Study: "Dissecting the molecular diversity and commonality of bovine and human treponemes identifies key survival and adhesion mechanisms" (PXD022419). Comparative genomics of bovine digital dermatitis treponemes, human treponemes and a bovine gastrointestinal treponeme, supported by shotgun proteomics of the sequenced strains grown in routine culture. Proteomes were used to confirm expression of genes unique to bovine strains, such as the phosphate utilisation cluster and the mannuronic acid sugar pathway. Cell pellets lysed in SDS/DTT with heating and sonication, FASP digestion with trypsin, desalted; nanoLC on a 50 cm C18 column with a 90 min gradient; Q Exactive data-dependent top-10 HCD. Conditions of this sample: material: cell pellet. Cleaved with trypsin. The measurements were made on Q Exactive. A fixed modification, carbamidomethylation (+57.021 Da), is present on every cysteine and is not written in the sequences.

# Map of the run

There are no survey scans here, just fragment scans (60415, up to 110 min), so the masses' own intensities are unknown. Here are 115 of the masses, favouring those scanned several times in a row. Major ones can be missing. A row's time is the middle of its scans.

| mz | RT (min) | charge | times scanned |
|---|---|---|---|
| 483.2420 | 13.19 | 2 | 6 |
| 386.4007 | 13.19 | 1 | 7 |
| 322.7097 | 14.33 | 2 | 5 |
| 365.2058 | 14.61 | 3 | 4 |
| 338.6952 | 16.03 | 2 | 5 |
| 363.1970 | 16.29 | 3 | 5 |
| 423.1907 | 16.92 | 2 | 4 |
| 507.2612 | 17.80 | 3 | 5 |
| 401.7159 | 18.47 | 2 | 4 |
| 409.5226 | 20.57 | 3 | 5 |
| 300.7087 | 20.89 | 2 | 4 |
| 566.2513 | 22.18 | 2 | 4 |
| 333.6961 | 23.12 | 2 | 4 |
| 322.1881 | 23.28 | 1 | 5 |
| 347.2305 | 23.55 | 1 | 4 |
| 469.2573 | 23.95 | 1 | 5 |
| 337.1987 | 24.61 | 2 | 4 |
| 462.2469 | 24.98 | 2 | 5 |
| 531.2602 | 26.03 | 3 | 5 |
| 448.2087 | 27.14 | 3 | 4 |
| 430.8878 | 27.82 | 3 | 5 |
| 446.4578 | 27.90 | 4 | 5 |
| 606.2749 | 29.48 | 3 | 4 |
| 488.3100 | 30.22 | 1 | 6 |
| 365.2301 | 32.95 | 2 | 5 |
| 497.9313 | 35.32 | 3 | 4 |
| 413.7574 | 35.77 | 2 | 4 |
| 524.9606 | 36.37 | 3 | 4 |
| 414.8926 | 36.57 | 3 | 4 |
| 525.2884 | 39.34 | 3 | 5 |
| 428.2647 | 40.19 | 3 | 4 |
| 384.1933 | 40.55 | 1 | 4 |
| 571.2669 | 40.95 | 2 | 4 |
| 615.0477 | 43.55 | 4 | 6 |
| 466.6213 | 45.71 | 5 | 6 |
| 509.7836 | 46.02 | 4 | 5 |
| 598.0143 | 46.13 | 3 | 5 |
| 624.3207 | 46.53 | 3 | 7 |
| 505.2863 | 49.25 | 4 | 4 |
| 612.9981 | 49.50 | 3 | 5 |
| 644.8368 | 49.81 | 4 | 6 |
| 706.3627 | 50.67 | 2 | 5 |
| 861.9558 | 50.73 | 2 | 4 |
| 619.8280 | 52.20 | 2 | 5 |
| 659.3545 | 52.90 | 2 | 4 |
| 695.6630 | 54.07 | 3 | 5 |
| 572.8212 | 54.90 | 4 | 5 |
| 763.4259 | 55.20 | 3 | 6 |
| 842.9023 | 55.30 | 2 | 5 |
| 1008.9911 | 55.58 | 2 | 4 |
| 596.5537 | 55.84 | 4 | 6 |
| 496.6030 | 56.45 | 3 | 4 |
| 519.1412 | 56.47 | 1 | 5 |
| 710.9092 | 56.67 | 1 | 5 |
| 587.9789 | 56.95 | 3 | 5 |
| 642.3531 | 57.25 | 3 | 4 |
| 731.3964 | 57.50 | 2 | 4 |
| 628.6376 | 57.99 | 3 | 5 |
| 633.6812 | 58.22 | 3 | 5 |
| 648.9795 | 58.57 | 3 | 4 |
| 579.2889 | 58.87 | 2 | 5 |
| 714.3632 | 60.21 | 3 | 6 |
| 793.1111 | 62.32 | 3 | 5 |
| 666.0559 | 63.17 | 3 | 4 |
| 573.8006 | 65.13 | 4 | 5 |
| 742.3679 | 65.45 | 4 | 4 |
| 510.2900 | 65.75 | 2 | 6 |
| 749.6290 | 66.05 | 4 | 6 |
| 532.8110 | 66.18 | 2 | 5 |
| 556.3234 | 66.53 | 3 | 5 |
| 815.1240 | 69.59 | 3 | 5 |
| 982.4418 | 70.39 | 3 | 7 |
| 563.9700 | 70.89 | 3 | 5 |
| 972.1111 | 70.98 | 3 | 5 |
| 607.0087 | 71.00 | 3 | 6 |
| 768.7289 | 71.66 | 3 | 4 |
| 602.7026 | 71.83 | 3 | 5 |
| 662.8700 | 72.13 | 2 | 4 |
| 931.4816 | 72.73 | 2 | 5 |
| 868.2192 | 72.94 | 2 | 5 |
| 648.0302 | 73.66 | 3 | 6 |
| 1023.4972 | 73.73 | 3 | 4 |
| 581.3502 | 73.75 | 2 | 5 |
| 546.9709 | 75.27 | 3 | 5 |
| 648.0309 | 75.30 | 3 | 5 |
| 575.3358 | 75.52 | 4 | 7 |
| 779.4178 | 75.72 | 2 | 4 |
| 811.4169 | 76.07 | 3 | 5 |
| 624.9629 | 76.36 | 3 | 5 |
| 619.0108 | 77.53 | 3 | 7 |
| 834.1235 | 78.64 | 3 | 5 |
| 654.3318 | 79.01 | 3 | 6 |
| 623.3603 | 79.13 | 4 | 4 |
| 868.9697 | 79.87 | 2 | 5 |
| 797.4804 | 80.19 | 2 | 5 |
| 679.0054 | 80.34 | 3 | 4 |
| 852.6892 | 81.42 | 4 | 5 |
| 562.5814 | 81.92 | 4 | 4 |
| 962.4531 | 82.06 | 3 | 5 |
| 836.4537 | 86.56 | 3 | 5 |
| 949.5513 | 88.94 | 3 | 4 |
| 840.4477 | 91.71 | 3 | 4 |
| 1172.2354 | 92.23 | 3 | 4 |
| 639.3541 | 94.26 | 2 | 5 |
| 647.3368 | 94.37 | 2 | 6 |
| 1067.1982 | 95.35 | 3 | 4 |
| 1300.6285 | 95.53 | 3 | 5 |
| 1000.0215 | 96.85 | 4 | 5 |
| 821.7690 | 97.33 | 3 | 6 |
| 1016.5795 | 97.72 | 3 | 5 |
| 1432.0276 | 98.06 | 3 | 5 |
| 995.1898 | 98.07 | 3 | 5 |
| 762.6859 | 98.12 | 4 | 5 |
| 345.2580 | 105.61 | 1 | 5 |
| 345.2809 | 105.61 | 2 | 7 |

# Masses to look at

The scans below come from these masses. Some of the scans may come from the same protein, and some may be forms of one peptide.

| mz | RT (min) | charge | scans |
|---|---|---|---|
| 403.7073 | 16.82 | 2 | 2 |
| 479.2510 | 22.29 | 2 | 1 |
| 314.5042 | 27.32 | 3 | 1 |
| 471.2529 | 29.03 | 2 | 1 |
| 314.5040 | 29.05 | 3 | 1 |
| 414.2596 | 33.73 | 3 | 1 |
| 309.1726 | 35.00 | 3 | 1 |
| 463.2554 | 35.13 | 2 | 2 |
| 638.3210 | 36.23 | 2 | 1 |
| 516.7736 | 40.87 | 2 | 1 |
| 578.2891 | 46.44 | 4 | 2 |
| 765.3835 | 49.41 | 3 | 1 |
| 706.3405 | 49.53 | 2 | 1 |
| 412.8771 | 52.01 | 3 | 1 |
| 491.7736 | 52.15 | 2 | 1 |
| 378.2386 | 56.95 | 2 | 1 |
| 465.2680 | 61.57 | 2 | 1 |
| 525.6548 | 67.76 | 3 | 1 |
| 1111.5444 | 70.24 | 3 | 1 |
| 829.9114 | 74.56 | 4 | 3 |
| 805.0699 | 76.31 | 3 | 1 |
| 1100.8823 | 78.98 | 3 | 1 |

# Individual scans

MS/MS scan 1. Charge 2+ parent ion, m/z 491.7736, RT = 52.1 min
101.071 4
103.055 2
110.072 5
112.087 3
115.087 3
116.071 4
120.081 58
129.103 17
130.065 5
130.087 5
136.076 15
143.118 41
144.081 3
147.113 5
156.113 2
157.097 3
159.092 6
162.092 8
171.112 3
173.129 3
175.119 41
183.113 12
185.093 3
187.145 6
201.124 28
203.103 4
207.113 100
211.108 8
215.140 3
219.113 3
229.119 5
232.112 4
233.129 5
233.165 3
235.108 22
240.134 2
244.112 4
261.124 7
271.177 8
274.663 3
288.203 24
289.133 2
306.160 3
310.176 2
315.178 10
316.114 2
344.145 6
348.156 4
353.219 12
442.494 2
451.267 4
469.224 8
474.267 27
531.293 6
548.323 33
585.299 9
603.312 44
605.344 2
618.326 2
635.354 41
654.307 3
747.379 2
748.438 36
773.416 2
Possible peptides:
#1 SFISPYLR (very strong, 99%)
Source protein: Glycosyltransferase (FUT82_06645, A0A0B7GTH7, Treponema phagedenis)
Peak annotations: 175.119 y1 | 288.203 y2 | 451.267 y3 | 548.323 y4 | 274.663 y4^2+ | 635.354 y5 | 748.438 y6 | 235.108 b2 | 271.177 y2-17 | 531.293 y4-17 | 618.326 y5-17 | 207.113 a2 | 157.097 internal SP-28 | 173.129 internal IS-28 | 183.113 internal IS-18 | 185.093 internal SP | 201.124 internal IS | 233.129 internal PY-28 | 261.124 internal PY | 348.156 internal SPY | 112.087 imm. R-17 | 120.081 imm. F | 136.076 imm. Y

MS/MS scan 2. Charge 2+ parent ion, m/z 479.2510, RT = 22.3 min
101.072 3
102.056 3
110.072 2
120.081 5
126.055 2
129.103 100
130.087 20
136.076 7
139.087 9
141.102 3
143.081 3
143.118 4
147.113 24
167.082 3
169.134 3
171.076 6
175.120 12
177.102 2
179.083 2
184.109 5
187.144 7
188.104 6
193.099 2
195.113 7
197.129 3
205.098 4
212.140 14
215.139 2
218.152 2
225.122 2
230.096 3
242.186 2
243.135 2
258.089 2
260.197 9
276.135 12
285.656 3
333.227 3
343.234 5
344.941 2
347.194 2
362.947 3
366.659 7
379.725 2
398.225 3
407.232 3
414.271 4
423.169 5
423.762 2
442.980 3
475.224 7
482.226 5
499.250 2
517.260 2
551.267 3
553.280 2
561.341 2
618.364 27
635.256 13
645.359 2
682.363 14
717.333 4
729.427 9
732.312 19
Possible peptides:
#1 M(ox)KGFAM(ox)IK (strong, 95%)
Source protein: NAD(P)-dependent alcohol dehydrogenase (adh, A0A0B7H1Q9, Treponema phagedenis)
Peak annotations: 147.113 y1 | 260.197 y2 | 407.232 y3 | 682.363 y6 | 276.135 b2 | 551.267 b5 | 129.103 y1-18 | 130.087 y1-17 | 242.186 y2-18 | 343.234 y3-64 | 414.271 y4-64 | 561.341 y5-64 | 618.364 y6-64 | 212.140 b2-64 | 120.081 imm. F

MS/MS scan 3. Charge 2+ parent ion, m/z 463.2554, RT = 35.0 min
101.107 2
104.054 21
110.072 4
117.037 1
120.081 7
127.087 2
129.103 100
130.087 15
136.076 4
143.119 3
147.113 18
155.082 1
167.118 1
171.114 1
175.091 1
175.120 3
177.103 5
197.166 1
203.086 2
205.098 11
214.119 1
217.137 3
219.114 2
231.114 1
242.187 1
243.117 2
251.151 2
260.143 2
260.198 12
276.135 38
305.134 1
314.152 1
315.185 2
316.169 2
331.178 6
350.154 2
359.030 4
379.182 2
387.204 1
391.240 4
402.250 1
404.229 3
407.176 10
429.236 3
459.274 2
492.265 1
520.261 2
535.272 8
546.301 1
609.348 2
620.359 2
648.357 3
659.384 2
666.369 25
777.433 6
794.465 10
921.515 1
Possible peptides:
#1 MKGFAMIK (very strong, 99%)
Source protein: NAD(P)-dependent alcohol dehydrogenase (adh, A0A0B7H1Q9, Treponema phagedenis)
Peak annotations: 147.113 y1 | 260.198 y2 | 391.240 y3 | 609.348 y5 | 666.369 y6 | 794.465 y7 | 260.143 b2 | 535.272 b5 | 129.103 y1-18 | 130.087 y1-17 | 242.187 y2-18 | 777.433 y7-17 | 243.117 b2-17 | 276.135 internal GFA | 316.169 internal AMI | 350.154 internal FAM | 404.229 internal KGFA | 407.176 internal GFAM | 101.107 imm. K | 104.054 imm. M | 120.081 imm. F

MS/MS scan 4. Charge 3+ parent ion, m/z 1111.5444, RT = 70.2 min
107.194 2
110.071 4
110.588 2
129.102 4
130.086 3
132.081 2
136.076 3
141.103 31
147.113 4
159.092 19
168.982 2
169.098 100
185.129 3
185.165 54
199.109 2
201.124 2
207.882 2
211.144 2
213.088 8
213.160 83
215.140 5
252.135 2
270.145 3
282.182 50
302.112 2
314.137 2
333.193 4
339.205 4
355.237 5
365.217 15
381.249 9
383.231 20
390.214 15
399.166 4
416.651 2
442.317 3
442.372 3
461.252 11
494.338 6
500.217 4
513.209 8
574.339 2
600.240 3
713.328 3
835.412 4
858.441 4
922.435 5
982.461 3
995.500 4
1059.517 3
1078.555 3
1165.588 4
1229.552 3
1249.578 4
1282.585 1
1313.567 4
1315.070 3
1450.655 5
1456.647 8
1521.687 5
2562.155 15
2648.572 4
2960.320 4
Possible peptides:
#1 VLIPAITPDWNSLEAQAGYSM(ox)HSGGM(ox)LAGWK (strong, 90%)
Source protein: NAD(P)-dependent alcohol dehydrogenase (adh, A0A0B7H1Q9, Treponema phagedenis)
Peak annotations: 147.113 y1 | 333.193 y2 | 390.214 y3 | 461.252 y4 | 574.339 y5 | 835.412 y8 | 922.435 y9 | 1059.517 y10 | 1456.647 y13 | 213.160 b2 | 494.338 b5 | 129.102 y1-18 | 130.086 y1-17 | 185.165 a2 | 282.182 internal IPA | 314.137 internal TPD | 383.231 internal PAIT | 399.166 internal PDW | 500.217 internal TPDW | 513.209 internal PDWN | 600.240 internal PDWNS | 713.328 internal PDWNSL | 110.071 imm. H | 136.076 imm. Y | 159.092 imm. W

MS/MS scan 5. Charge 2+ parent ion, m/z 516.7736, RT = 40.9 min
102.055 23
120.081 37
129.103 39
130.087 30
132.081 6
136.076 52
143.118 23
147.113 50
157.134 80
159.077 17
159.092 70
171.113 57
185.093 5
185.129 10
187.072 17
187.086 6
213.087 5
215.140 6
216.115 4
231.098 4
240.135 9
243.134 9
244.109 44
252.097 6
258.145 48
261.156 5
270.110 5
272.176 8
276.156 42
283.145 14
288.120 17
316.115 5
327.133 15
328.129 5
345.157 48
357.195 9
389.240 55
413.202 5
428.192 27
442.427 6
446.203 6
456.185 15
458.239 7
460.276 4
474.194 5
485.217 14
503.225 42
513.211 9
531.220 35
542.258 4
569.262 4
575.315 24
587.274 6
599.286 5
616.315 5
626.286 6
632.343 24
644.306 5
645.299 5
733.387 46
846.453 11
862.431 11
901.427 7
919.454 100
Possible peptides:
#1 IGETGWIEK (moderate, 70%)
#2 LGETGWIEK (very weak, 25%)
These differ only by I and L, which have the same mass.
Source protein: NAD(P)-dependent alcohol dehydrogenase (adh, A0A0B7H1Q9, Treponema phagedenis)
Peak annotations, taking the likeliest candidate: 147.113 y1 | 276.156 y2 | 389.240 y3 | 575.315 y4 | 632.343 y5 | 733.387 y6 | 862.431 y7 | 919.454 y8 | 171.113 b2 | 644.306 b6 | 129.103 y1-18 | 130.087 y1-17 | 258.145 y2-18 | 143.118 a2 | 159.077 internal TG | 187.072 internal GE | 213.087 internal ET-18 | 215.140 internal IE-28 | 216.115 internal GW-28 | 231.098 internal ET | 243.134 internal IE | 244.109 internal GW | 270.110 internal GET-18 | 288.120 internal GET | 345.157 internal TGW | 357.195 internal GWI | 458.239 internal TGWI | 102.055 imm. E | 159.092 imm. W

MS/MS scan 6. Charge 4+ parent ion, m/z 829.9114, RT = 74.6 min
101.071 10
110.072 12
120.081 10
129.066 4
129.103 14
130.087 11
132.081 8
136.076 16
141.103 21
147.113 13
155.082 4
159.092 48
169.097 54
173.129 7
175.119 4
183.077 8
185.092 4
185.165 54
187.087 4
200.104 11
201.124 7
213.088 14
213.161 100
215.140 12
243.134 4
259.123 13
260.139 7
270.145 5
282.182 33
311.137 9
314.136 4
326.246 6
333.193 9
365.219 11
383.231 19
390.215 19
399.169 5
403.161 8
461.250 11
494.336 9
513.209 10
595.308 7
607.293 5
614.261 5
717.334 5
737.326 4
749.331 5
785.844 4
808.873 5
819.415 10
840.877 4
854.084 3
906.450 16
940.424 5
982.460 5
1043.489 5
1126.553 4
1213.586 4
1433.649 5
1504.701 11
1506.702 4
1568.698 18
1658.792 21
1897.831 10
Compared with scan 4, the neutral mass is about 15.99 Da lighter. The peaks in common include scan 4's b2, b5, y1, y2, y3 and y4. Shifted by that mass: that scan's y8 to 819.415, y9 to 906.450.
Possible peptides:
#1 VLIPAITPDWNSLEAQAGYSM(ox)HSGGMLAGWK (strong, 90%)
Source protein: NAD(P)-dependent alcohol dehydrogenase (adh, A0A0B7H1Q9, Treponema phagedenis)
Peak annotations: 147.113 y1 | 333.193 y2 | 390.215 y3 | 461.250 y4 | 819.415 y8 | 906.450 y9 | 749.331 y14^2+ | 1568.698 y15 | 213.161 b2 | 326.246 b3 | 494.336 b5 | 129.103 y1-18 | 130.087 y1-17 | 1126.553 y11-64 | 1213.586 y12-64 | 717.334 y14-64^2+ | 1504.701 y15-64 | 940.424 y18-17^2+ | 185.165 a2 | 129.066 internal AG | 141.103 internal PA-28 | 169.097 internal PA | 173.129 internal SL-28 | 185.092 internal PD-28 | 200.104 internal AQ | 201.124 internal SL | 213.088 internal PD | 215.140 internal IT | 243.134 internal LE | 282.182 internal IPA | 314.136 internal TPD | 383.231 internal PAIT | 399.169 internal PDW | 513.209 internal PDWN | 595.308 internal PAITPD | 101.071 imm. Q | 110.072 imm. H | 136.076 imm. Y | 159.092 imm. W

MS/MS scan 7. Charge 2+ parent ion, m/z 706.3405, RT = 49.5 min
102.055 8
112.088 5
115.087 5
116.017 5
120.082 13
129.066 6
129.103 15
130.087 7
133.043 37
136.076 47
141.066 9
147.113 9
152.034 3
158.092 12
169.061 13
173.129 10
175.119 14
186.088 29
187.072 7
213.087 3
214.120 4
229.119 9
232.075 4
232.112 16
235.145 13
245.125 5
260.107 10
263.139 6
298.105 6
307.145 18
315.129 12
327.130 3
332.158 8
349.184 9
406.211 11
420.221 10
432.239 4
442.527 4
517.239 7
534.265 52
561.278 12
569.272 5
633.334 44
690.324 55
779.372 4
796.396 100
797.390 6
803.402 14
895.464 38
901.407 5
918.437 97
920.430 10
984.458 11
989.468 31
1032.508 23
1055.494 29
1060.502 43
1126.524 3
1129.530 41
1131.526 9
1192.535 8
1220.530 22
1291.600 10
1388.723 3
Possible peptides:
#1 GQELGNMLYVCK (moderate, 65%)
#2 GQELGMNLYVCK (very weak, 30%)
These differ by one swap of neighbours.
Source protein: Glycosyltransferase (FUT82_06645, A0A0B7GTH7, Treponema phagedenis), if the peptide is right
Peak annotations, taking the likeliest candidate: 147.113 y1 | 307.145 y2 | 406.211 y3 | 569.272 y4 | 984.458 y8 | 186.088 b2 | 315.129 b3 | 129.103 y1-18 | 130.087 y1-17 | 169.061 b2-17 | 298.105 b3-17 | 158.092 a2 | 102.055 imm. E | 133.043 imm. C(cam) | 136.076 imm. Y
Further peaks fit a co-eluting peptide: RFQEEIDAACVYVNASSR (3+, m/z 705.67): 175.119 y1 | 349.184 y3 | 420.221 y4 | 534.265 y5 | 561.278 b4 | 633.334 y6 | 690.324 b5 | 796.396 y7 | 803.402 b6 | 895.464 y8 | 989.468 b8 | 1055.494 y9 | 1060.502 b9 | 1126.524 y10 | 1220.530 b10

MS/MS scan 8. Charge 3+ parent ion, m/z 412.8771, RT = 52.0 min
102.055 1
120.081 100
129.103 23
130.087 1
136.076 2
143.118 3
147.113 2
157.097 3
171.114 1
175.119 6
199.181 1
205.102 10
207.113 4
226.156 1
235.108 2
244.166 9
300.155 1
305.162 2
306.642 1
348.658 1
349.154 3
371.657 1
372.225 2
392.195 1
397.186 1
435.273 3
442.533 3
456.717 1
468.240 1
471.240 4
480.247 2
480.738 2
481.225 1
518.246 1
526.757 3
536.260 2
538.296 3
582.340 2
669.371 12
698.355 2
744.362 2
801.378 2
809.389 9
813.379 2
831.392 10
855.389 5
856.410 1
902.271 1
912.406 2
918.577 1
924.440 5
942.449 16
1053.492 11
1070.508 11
Possible peptides: no reliable match

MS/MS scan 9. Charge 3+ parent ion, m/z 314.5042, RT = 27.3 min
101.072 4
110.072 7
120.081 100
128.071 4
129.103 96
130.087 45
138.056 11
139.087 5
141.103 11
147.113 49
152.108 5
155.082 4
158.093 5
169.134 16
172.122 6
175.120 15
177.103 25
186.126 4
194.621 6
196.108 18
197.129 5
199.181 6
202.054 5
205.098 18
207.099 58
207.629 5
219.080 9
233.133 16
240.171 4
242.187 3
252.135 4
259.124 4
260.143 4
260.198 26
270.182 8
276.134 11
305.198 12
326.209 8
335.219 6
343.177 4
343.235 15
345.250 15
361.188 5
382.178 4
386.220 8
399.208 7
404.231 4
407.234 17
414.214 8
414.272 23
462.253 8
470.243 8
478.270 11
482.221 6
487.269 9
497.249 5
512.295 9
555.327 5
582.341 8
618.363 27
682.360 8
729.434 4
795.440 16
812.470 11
Compared with scan 2, this peptide measures about 16.00 Da lighter. Shared peaks include scan 2's y1, y2, y3 and y6. Shifted by that mass: scan 2's b2 to 260.143.
Possible peptides:
#1 MKGFAM(ox)IK (very strong, 99%)
Source protein: NAD(P)-dependent alcohol dehydrogenase (adh, A0A0B7H1Q9, Treponema phagedenis)
Peak annotations: 147.113 y1 | 260.198 y2 | 407.234 y3 | 478.270 y4 | 682.360 y6 | 260.143 b2 | 129.103 y1-18 | 130.087 y1-17 | 242.187 y2-18 | 343.235 y3-64 | 414.272 y4-64 | 618.363 y6-64 | 276.134 internal GFA | 404.231 internal KGFA | 120.081 imm. F

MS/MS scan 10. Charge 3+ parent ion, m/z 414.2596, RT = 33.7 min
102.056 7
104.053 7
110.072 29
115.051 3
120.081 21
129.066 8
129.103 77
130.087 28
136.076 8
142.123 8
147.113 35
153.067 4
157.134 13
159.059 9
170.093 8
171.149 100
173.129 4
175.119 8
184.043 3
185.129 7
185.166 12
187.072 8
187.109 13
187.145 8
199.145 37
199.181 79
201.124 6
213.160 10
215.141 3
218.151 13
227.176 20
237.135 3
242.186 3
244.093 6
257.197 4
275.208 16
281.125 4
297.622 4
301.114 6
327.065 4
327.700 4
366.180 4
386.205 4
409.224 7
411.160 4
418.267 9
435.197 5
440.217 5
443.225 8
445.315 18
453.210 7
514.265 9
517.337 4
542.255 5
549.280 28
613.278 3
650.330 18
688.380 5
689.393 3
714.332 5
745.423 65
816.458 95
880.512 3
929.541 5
Possible peptides:
#1 VVLIAGGGEGLKK (very strong, 99%)
Source protein: Glycosyltransferase (FUT82_06645, A0A0B7GTH7, Treponema phagedenis)
Peak annotations: 147.113 y1 | 275.208 y2 | 445.315 y4 | 745.423 y8 | 816.458 y9 | 929.541 y10 | 199.145 b2 | 129.103 y1-18 | 130.087 y1-17 | 257.197 y2-18 | 171.149 a2 | 115.051 internal GG | 129.066 internal AG | 157.134 internal IA-28 | 185.129 internal IA | 185.166 internal VL-28 | 187.072 internal GE | 199.181 internal LI-28 | 213.160 internal VL | 227.176 internal LI | 242.186 internal LK | 244.093 internal GGE | 301.114 internal GGGE | 102.056 imm. E

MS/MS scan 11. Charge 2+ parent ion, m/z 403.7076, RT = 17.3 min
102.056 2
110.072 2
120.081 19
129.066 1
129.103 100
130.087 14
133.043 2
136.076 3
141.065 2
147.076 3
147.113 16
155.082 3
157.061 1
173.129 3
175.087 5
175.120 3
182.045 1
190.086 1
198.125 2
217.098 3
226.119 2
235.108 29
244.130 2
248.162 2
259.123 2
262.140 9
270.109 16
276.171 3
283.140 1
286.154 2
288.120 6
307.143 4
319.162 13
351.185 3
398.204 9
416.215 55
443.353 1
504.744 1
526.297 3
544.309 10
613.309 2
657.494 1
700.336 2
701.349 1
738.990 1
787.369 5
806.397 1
Possible peptides:
#1 DFKPGDK (very strong, 98%)
Source protein: NAD(P)-dependent alcohol dehydrogenase (adh, A0A0B7H1Q9, Treponema phagedenis)
Peak annotations: 147.113 y1 | 262.140 y2 | 319.162 y3 | 416.215 y4 | 544.309 y5 | 129.103 y1-18 | 130.087 y1-17 | 244.130 y2-18 | 398.204 y4-18 | 526.297 y5-18 | 235.108 a2 | 155.082 internal PG | 270.109 internal PGD | 276.171 internal FK | 120.081 imm. F

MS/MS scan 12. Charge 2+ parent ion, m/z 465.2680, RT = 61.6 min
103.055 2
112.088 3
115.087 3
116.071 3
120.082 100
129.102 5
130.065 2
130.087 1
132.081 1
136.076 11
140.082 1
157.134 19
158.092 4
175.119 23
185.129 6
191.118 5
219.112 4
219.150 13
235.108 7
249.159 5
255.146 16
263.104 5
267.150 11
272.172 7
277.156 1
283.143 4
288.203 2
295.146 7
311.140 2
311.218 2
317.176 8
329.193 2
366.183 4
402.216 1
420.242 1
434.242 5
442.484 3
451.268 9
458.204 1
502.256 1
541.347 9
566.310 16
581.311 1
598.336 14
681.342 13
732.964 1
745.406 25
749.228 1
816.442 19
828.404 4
Possible peptides:
#1 IAFFYLR (very strong, 99%)
Source protein: Glycosyltransferase (FUT82_06645, A0A0B7GTH7, Treponema phagedenis)
Peak annotations: 175.119 y1 | 288.203 y2 | 451.268 y3 | 598.336 y4 | 745.406 y5 | 816.442 y6 | 185.129 b2 | 158.092 y1-17 | 434.242 y3-17 | 581.311 y4-17 | 157.134 a2 | 191.118 internal AF-28 | 219.112 internal AF | 249.159 internal YL-28 | 267.150 internal FF-28 | 277.156 internal YL | 283.143 internal FY-28 | 295.146 internal FF | 311.140 internal FY | 366.183 internal AFF | 112.088 imm. R-17 | 120.082 imm. F | 136.076 imm. Y

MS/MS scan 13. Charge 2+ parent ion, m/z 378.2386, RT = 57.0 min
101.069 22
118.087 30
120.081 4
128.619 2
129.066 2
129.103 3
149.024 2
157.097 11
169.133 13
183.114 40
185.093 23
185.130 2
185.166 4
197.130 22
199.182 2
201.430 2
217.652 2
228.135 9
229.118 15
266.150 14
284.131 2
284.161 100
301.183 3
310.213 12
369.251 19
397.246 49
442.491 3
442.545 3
Possible peptides: unknown

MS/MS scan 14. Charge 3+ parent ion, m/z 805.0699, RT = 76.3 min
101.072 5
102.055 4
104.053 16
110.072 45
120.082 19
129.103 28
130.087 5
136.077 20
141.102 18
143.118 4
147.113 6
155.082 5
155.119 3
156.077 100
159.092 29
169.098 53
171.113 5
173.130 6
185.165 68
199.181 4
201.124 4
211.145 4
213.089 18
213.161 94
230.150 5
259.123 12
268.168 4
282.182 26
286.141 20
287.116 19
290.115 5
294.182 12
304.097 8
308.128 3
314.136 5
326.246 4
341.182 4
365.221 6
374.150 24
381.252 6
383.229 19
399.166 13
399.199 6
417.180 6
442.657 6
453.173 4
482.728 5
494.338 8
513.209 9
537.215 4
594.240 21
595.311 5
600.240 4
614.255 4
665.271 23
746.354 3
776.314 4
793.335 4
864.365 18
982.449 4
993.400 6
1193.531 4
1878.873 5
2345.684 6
Against scan 6, this peptide measures about 903.43 Da lighter. The peaks in common include that scan's b2, b3 and b5. Moved by the same mass: that scan's y15 to 665.271 (y6 here).
Possible peptides:
#1 VLIPAITPDWNSLEAQAGYSMH (very strong, 99%)
Source protein: NAD(P)-dependent alcohol dehydrogenase (adh, A0A0B7H1Q9, Treponema phagedenis)
Peak annotations: 156.077 y1 | 287.116 y2 | 374.150 y3 | 537.215 y4 | 594.240 y5 | 665.271 y6 | 793.335 y7 | 864.365 y8 | 993.400 y9 | 1193.531 y11 | 213.161 b2 | 326.246 b3 | 494.338 b5 | 776.314 y7-17 | 185.165 a2 | 141.102 internal PA-28 | 169.098 internal PA | 173.130 internal SL-28 | 201.124 internal SL | 211.145 internal IP | 213.089 internal PD | 282.182 internal IPA | 290.115 internal GYS-18 | 308.128 internal GYS | 314.136 internal TPD | 383.229 internal PAIT | 399.166 internal PDW | 513.209 internal PDWN | 595.311 internal PAITPD | 600.240 internal PDWNS | 101.072 imm. Q | 102.055 imm. E | 104.053 imm. M | 110.072 imm. H | 136.077 imm. Y | 159.092 imm. W

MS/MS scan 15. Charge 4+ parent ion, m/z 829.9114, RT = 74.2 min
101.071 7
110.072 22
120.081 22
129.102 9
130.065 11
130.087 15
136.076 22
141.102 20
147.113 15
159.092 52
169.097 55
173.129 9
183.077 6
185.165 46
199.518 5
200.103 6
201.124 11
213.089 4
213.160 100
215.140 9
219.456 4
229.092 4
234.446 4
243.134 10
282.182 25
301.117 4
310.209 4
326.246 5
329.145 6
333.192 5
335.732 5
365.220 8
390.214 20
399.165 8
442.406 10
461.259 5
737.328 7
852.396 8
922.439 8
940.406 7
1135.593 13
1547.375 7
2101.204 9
The same precursor as scan 6 and at about the same time. A modification may sit on another residue here, which would move the fragments between the two sites. Shared peaks include scan 6's b2, b3, y1, y2 and y3.
Possible peptides:
#1 VLIPAITPDWNSLEAQAGYSMHSGGM(ox)LAGWK (weak, 50%)
#2 VLIPAITPDWNSLEAQAGYSM(ox)HSGGMLAGWK (very weak, 10%)
#3 another sequence or form (weak, 40%)
Same sequence; the site is what is uncertain.
Source protein: NAD(P)-dependent alcohol dehydrogenase (adh, A0A0B7H1Q9, Treponema phagedenis), if the peptide is right
Peak annotations, taking the likeliest candidate: 147.113 y1 | 333.192 y2 | 390.214 y3 | 922.439 y9 | 213.160 b2 | 326.246 b3 | 129.102 y1-18 | 130.087 y1-17 | 940.406 y18-17^2+ | 185.165 a2 | 141.102 internal PA-28 | 169.097 internal PA | 173.129 internal SL-28 | 200.103 internal AQ | 201.124 internal SL | 213.089 internal PD | 215.140 internal IT | 243.134 internal LE | 282.182 internal IPA | 329.145 internal EAQ | 399.165 internal PDW | 101.071 imm. Q | 110.072 imm. H | 136.076 imm. Y | 159.092 imm. W

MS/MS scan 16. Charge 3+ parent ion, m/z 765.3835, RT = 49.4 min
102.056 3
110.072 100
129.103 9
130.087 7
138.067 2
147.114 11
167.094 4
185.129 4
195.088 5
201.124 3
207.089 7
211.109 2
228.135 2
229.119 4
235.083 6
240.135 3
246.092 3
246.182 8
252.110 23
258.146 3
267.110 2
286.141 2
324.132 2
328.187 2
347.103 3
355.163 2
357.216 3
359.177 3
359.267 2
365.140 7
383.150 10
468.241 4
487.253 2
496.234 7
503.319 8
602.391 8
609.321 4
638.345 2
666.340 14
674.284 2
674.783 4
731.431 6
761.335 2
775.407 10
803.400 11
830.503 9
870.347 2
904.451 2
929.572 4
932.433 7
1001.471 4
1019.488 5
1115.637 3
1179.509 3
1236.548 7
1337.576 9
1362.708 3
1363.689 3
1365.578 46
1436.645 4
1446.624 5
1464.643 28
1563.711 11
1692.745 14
Possible peptides:
#1 HNMILGHESCGEVVEVGSLVK (very strong, 99%)
Source protein: NAD(P)-dependent alcohol dehydrogenase (adh, A0A0B7H1Q9, Treponema phagedenis)
Peak annotations: 147.114 y1 | 246.182 y2 | 359.267 y3 | 503.319 y5 | 602.391 y6 | 731.431 y7 | 830.503 y8 | 929.572 y9 | 1115.637 y11 | 638.345 y12^2+ | 1362.708 y13 | 252.110 b2 | 383.150 b3 | 496.234 b4 | 609.321 b5 | 666.340 b6 | 803.400 b7 | 932.433 b8 | 1019.488 b9 | 1179.509 b10 | 1236.548 b11 | 1365.578 b12 | 1464.643 b13 | 1563.711 b14 | 1692.745 b15 | 129.103 y1-18 | 130.087 y1-17 | 357.216 y7-18^2+ | 235.083 b2-17 | 365.140 b3-18 | 1001.471 b9-18 | 674.284 b12-18^2+ | 674.783 b12-17^2+ | 1446.624 b13-18 | 468.241 a4 | 775.407 a7 | 904.451 a8 | 1337.576 a12 | 1436.645 a13 | 167.094 internal GH-28 | 195.088 internal GH | 201.124 internal SL | 211.109 internal EV-18 | 229.119 internal EV | 240.135 internal GSL-18 | 246.092 internal NM | 258.146 internal GSL | 267.110 internal HE | 286.141 internal GEV | 324.132 internal GHE | 328.187 internal EVV | 347.103 internal CGE | 359.177 internal NMI | 102.056 imm. E | 110.072 imm. H

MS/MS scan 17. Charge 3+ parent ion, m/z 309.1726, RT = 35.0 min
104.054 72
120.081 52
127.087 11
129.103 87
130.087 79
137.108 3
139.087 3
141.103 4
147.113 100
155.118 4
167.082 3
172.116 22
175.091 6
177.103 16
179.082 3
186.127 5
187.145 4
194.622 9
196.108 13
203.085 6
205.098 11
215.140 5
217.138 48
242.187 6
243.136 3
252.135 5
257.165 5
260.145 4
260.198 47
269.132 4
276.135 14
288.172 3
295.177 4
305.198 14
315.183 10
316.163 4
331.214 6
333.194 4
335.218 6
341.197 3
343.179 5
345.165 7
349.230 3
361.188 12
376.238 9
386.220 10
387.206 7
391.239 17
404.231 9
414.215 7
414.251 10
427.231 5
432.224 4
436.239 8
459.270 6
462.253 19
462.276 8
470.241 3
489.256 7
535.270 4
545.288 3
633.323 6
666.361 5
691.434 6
Same neutral mass as scan 3, in a different charge state and at about the same time. Shared peaks include scan 3's b2, b5, y1, y2, y3 and y6.
Possible peptides:
#1 MKGFAMIK (very strong, 98%)
Source protein: NAD(P)-dependent alcohol dehydrogenase (adh, A0A0B7H1Q9, Treponema phagedenis)
Peak annotations: 147.113 y1 | 260.198 y2 | 391.239 y3 | 462.276 y4 | 666.361 y6 | 260.145 b2 | 535.270 b5 | 129.103 y1-18 | 130.087 y1-17 | 242.187 y2-18 | 175.091 internal AM-28 | 177.103 internal GF-28 | 203.085 internal AM | 205.098 internal GF | 276.135 internal GFA | 333.194 internal KGF | 404.231 internal KGFA | 104.054 imm. M | 120.081 imm. F

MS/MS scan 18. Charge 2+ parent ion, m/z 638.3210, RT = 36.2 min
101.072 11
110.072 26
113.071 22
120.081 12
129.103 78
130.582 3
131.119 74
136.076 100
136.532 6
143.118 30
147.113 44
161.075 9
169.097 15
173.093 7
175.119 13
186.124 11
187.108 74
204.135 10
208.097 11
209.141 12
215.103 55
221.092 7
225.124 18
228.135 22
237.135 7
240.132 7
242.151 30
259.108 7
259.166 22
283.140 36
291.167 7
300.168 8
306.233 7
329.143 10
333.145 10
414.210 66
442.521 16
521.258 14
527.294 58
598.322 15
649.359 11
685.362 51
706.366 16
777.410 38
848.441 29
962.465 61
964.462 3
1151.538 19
Possible peptides: unknown

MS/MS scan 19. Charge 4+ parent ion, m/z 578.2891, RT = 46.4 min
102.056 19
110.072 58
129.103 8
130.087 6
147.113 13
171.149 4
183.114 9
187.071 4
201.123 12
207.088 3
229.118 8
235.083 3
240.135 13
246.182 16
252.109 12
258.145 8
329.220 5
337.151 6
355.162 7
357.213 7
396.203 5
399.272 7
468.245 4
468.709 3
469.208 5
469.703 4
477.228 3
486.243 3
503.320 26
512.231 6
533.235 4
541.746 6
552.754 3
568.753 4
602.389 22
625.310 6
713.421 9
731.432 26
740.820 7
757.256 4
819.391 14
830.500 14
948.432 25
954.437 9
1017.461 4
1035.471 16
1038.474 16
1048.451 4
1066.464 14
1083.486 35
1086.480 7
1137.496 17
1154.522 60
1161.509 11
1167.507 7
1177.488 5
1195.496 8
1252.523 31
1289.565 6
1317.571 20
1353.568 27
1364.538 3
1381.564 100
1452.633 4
Relative to scan 16, the neutral mass is about 16.00 Da heavier. The peaks in common include that scan's b2, y1, y2, y5, y6, y7 and y8. Moved by the same mass: scan 16's b4 to 512.231, b5 to 625.310, b7 to 819.391, b8 to 948.432, b9 to 1035.471.
Possible peptides:
#1 HNM(ox)ILGHESCGEVVEVGSLVK (very strong, 99%)
Source protein: NAD(P)-dependent alcohol dehydrogenase (adh, A0A0B7H1Q9, Treponema phagedenis)
Peak annotations: 147.113 y1 | 246.182 y2 | 503.320 y5 | 602.389 y6 | 731.432 y7 | 830.500 y8 | 252.109 b2 | 512.231 b4 | 625.310 b5 | 819.391 b7 | 948.432 b8 | 1035.471 b9 | 1195.496 b10 | 1252.523 b11 | 1381.564 b12 | 740.820 b13^2+ | 129.103 y1-18 | 130.087 y1-17 | 713.421 y7-18 | 357.213 y7-18^2+ | 235.083 b2-17 | 1017.461 b9-18 | 1177.488 b10-18 | 1317.571 b12-64 | 1364.538 b12-17 | 1167.507 a10 | 1353.568 a12 | 183.114 internal SL-18 | 187.071 internal GE | 201.123 internal SL | 229.118 internal EV | 240.135 internal GSL-18 | 258.145 internal GSL | 102.056 imm. E | 110.072 imm. H

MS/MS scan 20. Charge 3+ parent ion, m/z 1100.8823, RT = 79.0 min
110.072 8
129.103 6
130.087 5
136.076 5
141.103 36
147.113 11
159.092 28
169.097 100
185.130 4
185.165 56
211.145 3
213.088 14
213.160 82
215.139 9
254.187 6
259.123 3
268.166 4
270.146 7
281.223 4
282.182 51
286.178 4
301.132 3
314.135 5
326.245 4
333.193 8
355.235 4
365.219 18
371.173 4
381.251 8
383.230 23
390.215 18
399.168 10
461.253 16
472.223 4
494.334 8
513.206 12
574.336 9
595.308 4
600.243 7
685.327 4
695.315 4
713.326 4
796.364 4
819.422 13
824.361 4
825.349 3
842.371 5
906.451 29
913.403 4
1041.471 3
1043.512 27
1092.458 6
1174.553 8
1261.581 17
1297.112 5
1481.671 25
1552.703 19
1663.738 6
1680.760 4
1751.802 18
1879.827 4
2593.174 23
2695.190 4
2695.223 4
Against scan 6, the neutral mass is about 15.99 Da lighter. Recurring here: scan 6's b3, b5, y1, y2, y3, y4, y8 and y9. Shifted by that mass: scan 6's y15 to 1552.703.
Possible peptides:
#1 VLIPAITPDWNSLEAQAGYSMHSGGMLAGWK (very strong, 99%)
Source protein: NAD(P)-dependent alcohol dehydrogenase (adh, A0A0B7H1Q9, Treponema phagedenis)
Peak annotations: 147.113 y1 | 333.193 y2 | 390.215 y3 | 461.253 y4 | 574.336 y5 | 819.422 y8 | 906.451 y9 | 1043.512 y10 | 1174.553 y11 | 1261.581 y12 | 1481.671 y14 | 1552.703 y15 | 1680.760 y16 | 1751.802 y17 | 2593.174 y24 | 213.160 b2 | 326.245 b3 | 494.334 b5 | 129.103 y1-18 | 130.087 y1-17 | 1663.738 y16-17 | 185.165 a2 | 141.103 internal PA-28 | 169.097 internal PA | 185.130 internal AI | 211.145 internal IP | 213.088 internal PD | 215.139 internal IT | 268.166 internal AIT-18 | 282.182 internal IPA | 286.178 internal AIT | 301.132 internal WN | 314.135 internal TPD | 383.230 internal PAIT | 399.168 internal PDW | 595.308 internal PAITPD | 600.243 internal PDWNS | 713.326 internal PDWNSL | 110.072 imm. H | 136.076 imm. Y | 159.092 imm. W

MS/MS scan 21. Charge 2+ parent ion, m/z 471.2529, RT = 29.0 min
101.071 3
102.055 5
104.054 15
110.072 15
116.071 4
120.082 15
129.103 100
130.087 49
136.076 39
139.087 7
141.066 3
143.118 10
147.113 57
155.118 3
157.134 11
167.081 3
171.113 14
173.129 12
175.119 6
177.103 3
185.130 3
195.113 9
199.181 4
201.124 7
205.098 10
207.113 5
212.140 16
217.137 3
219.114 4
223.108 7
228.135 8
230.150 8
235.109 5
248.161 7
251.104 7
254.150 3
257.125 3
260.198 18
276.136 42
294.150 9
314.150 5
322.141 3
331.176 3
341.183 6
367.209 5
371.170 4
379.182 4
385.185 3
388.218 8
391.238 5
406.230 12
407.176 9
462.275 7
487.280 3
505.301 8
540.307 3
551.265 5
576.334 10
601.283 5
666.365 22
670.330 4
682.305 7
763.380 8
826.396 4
Relative to scan 2, this peptide measures about 16.00 Da lighter. Shared peaks include that scan's b2, b5, y1 and y2. Moved by the same mass: that scan's y3 to 391.238, y6 to 666.365.
Possible peptides:
#1 M(ox)KGFAMIK (very strong, 99%)
Source protein: NAD(P)-dependent alcohol dehydrogenase (adh, A0A0B7H1Q9, Treponema phagedenis)
Peak annotations: 147.113 y1 | 260.198 y2 | 391.238 y3 | 462.275 y4 | 666.365 y6 | 276.136 b2 | 551.265 b5 | 682.305 b6 | 129.103 y1-18 | 130.087 y1-17 | 212.140 b2-64 | 407.176 internal GFAM | 104.054 imm. M | 120.082 imm. F

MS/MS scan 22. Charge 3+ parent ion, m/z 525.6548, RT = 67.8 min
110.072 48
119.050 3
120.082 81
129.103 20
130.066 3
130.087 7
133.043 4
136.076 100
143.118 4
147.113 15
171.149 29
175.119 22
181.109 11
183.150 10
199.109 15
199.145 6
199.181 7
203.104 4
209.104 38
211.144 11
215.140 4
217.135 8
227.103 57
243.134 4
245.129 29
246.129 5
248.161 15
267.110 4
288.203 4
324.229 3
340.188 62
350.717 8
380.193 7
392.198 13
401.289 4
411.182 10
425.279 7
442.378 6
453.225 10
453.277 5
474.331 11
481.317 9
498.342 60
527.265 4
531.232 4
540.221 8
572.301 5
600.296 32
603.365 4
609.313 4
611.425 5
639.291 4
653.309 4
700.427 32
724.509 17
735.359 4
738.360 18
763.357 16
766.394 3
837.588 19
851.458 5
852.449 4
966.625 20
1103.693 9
Possible peptides:
#1 VVCLHEILIPLLR (very strong, 99%)
Source protein: Glycosyltransferase (FUT82_06645, A0A0B7GTH7, Treponema phagedenis)
Peak annotations: 175.119 y1 | 288.203 y2 | 401.289 y3 | 498.342 y4 | 611.425 y5 | 724.509 y6 | 837.588 y7 | 966.625 y8 | 1103.693 y9 | 199.145 b2 | 609.313 b5 | 738.360 b6 | 851.458 b7 | 481.317 y4-17 | 171.149 a2 | 324.229 internal LIP | 380.193 internal LHE | 411.182 internal CLH | 540.221 internal CLHE | 110.072 imm. H | 133.043 imm. C(cam)
Further peaks fit a co-eluting peptide: HAPFFYLPELITK (3+, m/z 525.96): 147.113 y1 | 209.104 b2 | 248.161 y2 | 453.225 b4 | 474.331 y4 | 600.296 b5 | 700.427 y6 | 763.357 b6

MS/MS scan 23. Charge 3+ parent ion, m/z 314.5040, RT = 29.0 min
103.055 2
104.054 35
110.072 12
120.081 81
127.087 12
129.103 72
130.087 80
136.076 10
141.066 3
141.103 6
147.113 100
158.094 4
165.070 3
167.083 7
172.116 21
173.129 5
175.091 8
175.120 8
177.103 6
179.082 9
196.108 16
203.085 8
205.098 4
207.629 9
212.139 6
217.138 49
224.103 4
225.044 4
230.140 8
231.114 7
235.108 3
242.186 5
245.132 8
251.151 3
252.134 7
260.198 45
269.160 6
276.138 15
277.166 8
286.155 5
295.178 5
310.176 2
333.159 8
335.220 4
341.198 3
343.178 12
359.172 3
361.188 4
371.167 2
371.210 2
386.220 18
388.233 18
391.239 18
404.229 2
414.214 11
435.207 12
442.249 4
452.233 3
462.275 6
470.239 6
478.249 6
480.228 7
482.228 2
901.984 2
Same neutral mass as scan 21, in a different charge state and at about the same time. The peaks in common include scan 21's b2, y1, y2, y3 and y4.
Possible peptides:
#1 M(ox)KGFAMIK (very strong, 99%)
Source protein: NAD(P)-dependent alcohol dehydrogenase (adh, A0A0B7H1Q9, Treponema phagedenis)
Peak annotations: 147.113 y1 | 260.198 y2 | 391.239 y3 | 462.275 y4 | 276.138 b2 | 333.159 b3 | 167.083 b3^2+ | 480.228 b4 | 129.103 y1-18 | 130.087 y1-17 | 242.186 y2-18 | 212.139 b2-64 | 269.160 b3-64 | 452.233 a4 | 175.091 internal AM-28 | 177.103 internal GF-28 | 203.085 internal AM | 205.098 internal GF | 217.138 internal MI-28 | 245.132 internal MI | 404.229 internal KGFA | 104.054 imm. M | 120.081 imm. F

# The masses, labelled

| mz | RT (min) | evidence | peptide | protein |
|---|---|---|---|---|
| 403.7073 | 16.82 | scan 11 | DFKPGDK | adh |
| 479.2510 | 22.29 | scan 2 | M(ox)KGFAM(ox)IK | adh |
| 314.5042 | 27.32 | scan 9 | MKGFAM(ox)IK | adh |
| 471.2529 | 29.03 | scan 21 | M(ox)KGFAMIK | adh |
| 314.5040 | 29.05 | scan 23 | M(ox)KGFAMIK | adh |
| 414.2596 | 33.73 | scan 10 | VVLIAGGGEGLKK | Glycosyltransferase (A0A0B7GTH7) |
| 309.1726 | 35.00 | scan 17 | MKGFAMIK | adh |
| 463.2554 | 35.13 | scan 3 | MKGFAMIK | adh |
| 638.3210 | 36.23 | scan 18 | no label | - |
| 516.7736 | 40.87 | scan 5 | IGETGWIEK (I or L uncertain) | adh |
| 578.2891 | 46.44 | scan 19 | HNM(ox)ILGHESCGEVVEVGSLVK | adh |
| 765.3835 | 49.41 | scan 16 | HNMILGHESCGEVVEVGSLVK | adh |
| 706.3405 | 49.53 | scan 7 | GQELGNMLYVCK (uncertain) | Glycosyltransferase (A0A0B7GTH7), if the peptide is right |
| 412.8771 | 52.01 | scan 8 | no label | - |
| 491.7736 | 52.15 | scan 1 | SFISPYLR | Glycosyltransferase (A0A0B7GTH7) |
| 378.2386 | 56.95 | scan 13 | no label | - |
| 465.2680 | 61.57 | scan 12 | IAFFYLR | Glycosyltransferase (A0A0B7GTH7) |
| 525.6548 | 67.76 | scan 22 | VVCLHEILIPLLR | Glycosyltransferase (A0A0B7GTH7) |
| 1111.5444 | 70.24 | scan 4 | VLIPAITPDWNSLEAQAGYSM(ox)HSGGM(ox)LAGWK | adh |
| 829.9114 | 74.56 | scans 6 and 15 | VLIPAITPDWNSLEAQAGYSM(ox)HSGGMLAGWK | adh |
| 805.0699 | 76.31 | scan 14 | VLIPAITPDWNSLEAQAGYSMH | adh |
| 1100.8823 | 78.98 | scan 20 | VLIPAITPDWNSLEAQAGYSMHSGGMLAGWK | adh |

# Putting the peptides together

- Scans 1, 10, 12 and 22: 4 peptides of Glycosyltransferase (FUT82_06645, A0A0B7GTH7, Treponema phagedenis). These scans cover residues 5-11, 91-98, 109-121 and 211-223 of its 377 residues. Scan 7 may belong here too.
- Scans 2, 3, 4, 5, 6, 9, 11, 14, 16, 17, 19, 20, 21 and 23: 6 peptides of NAD(P)-dependent alcohol dehydrogenase (adh, A0A0B7H1Q9, Treponema phagedenis). These scans cover residues 1-17 and 53-111 of its 351 residues. Scan 15 may belong here too.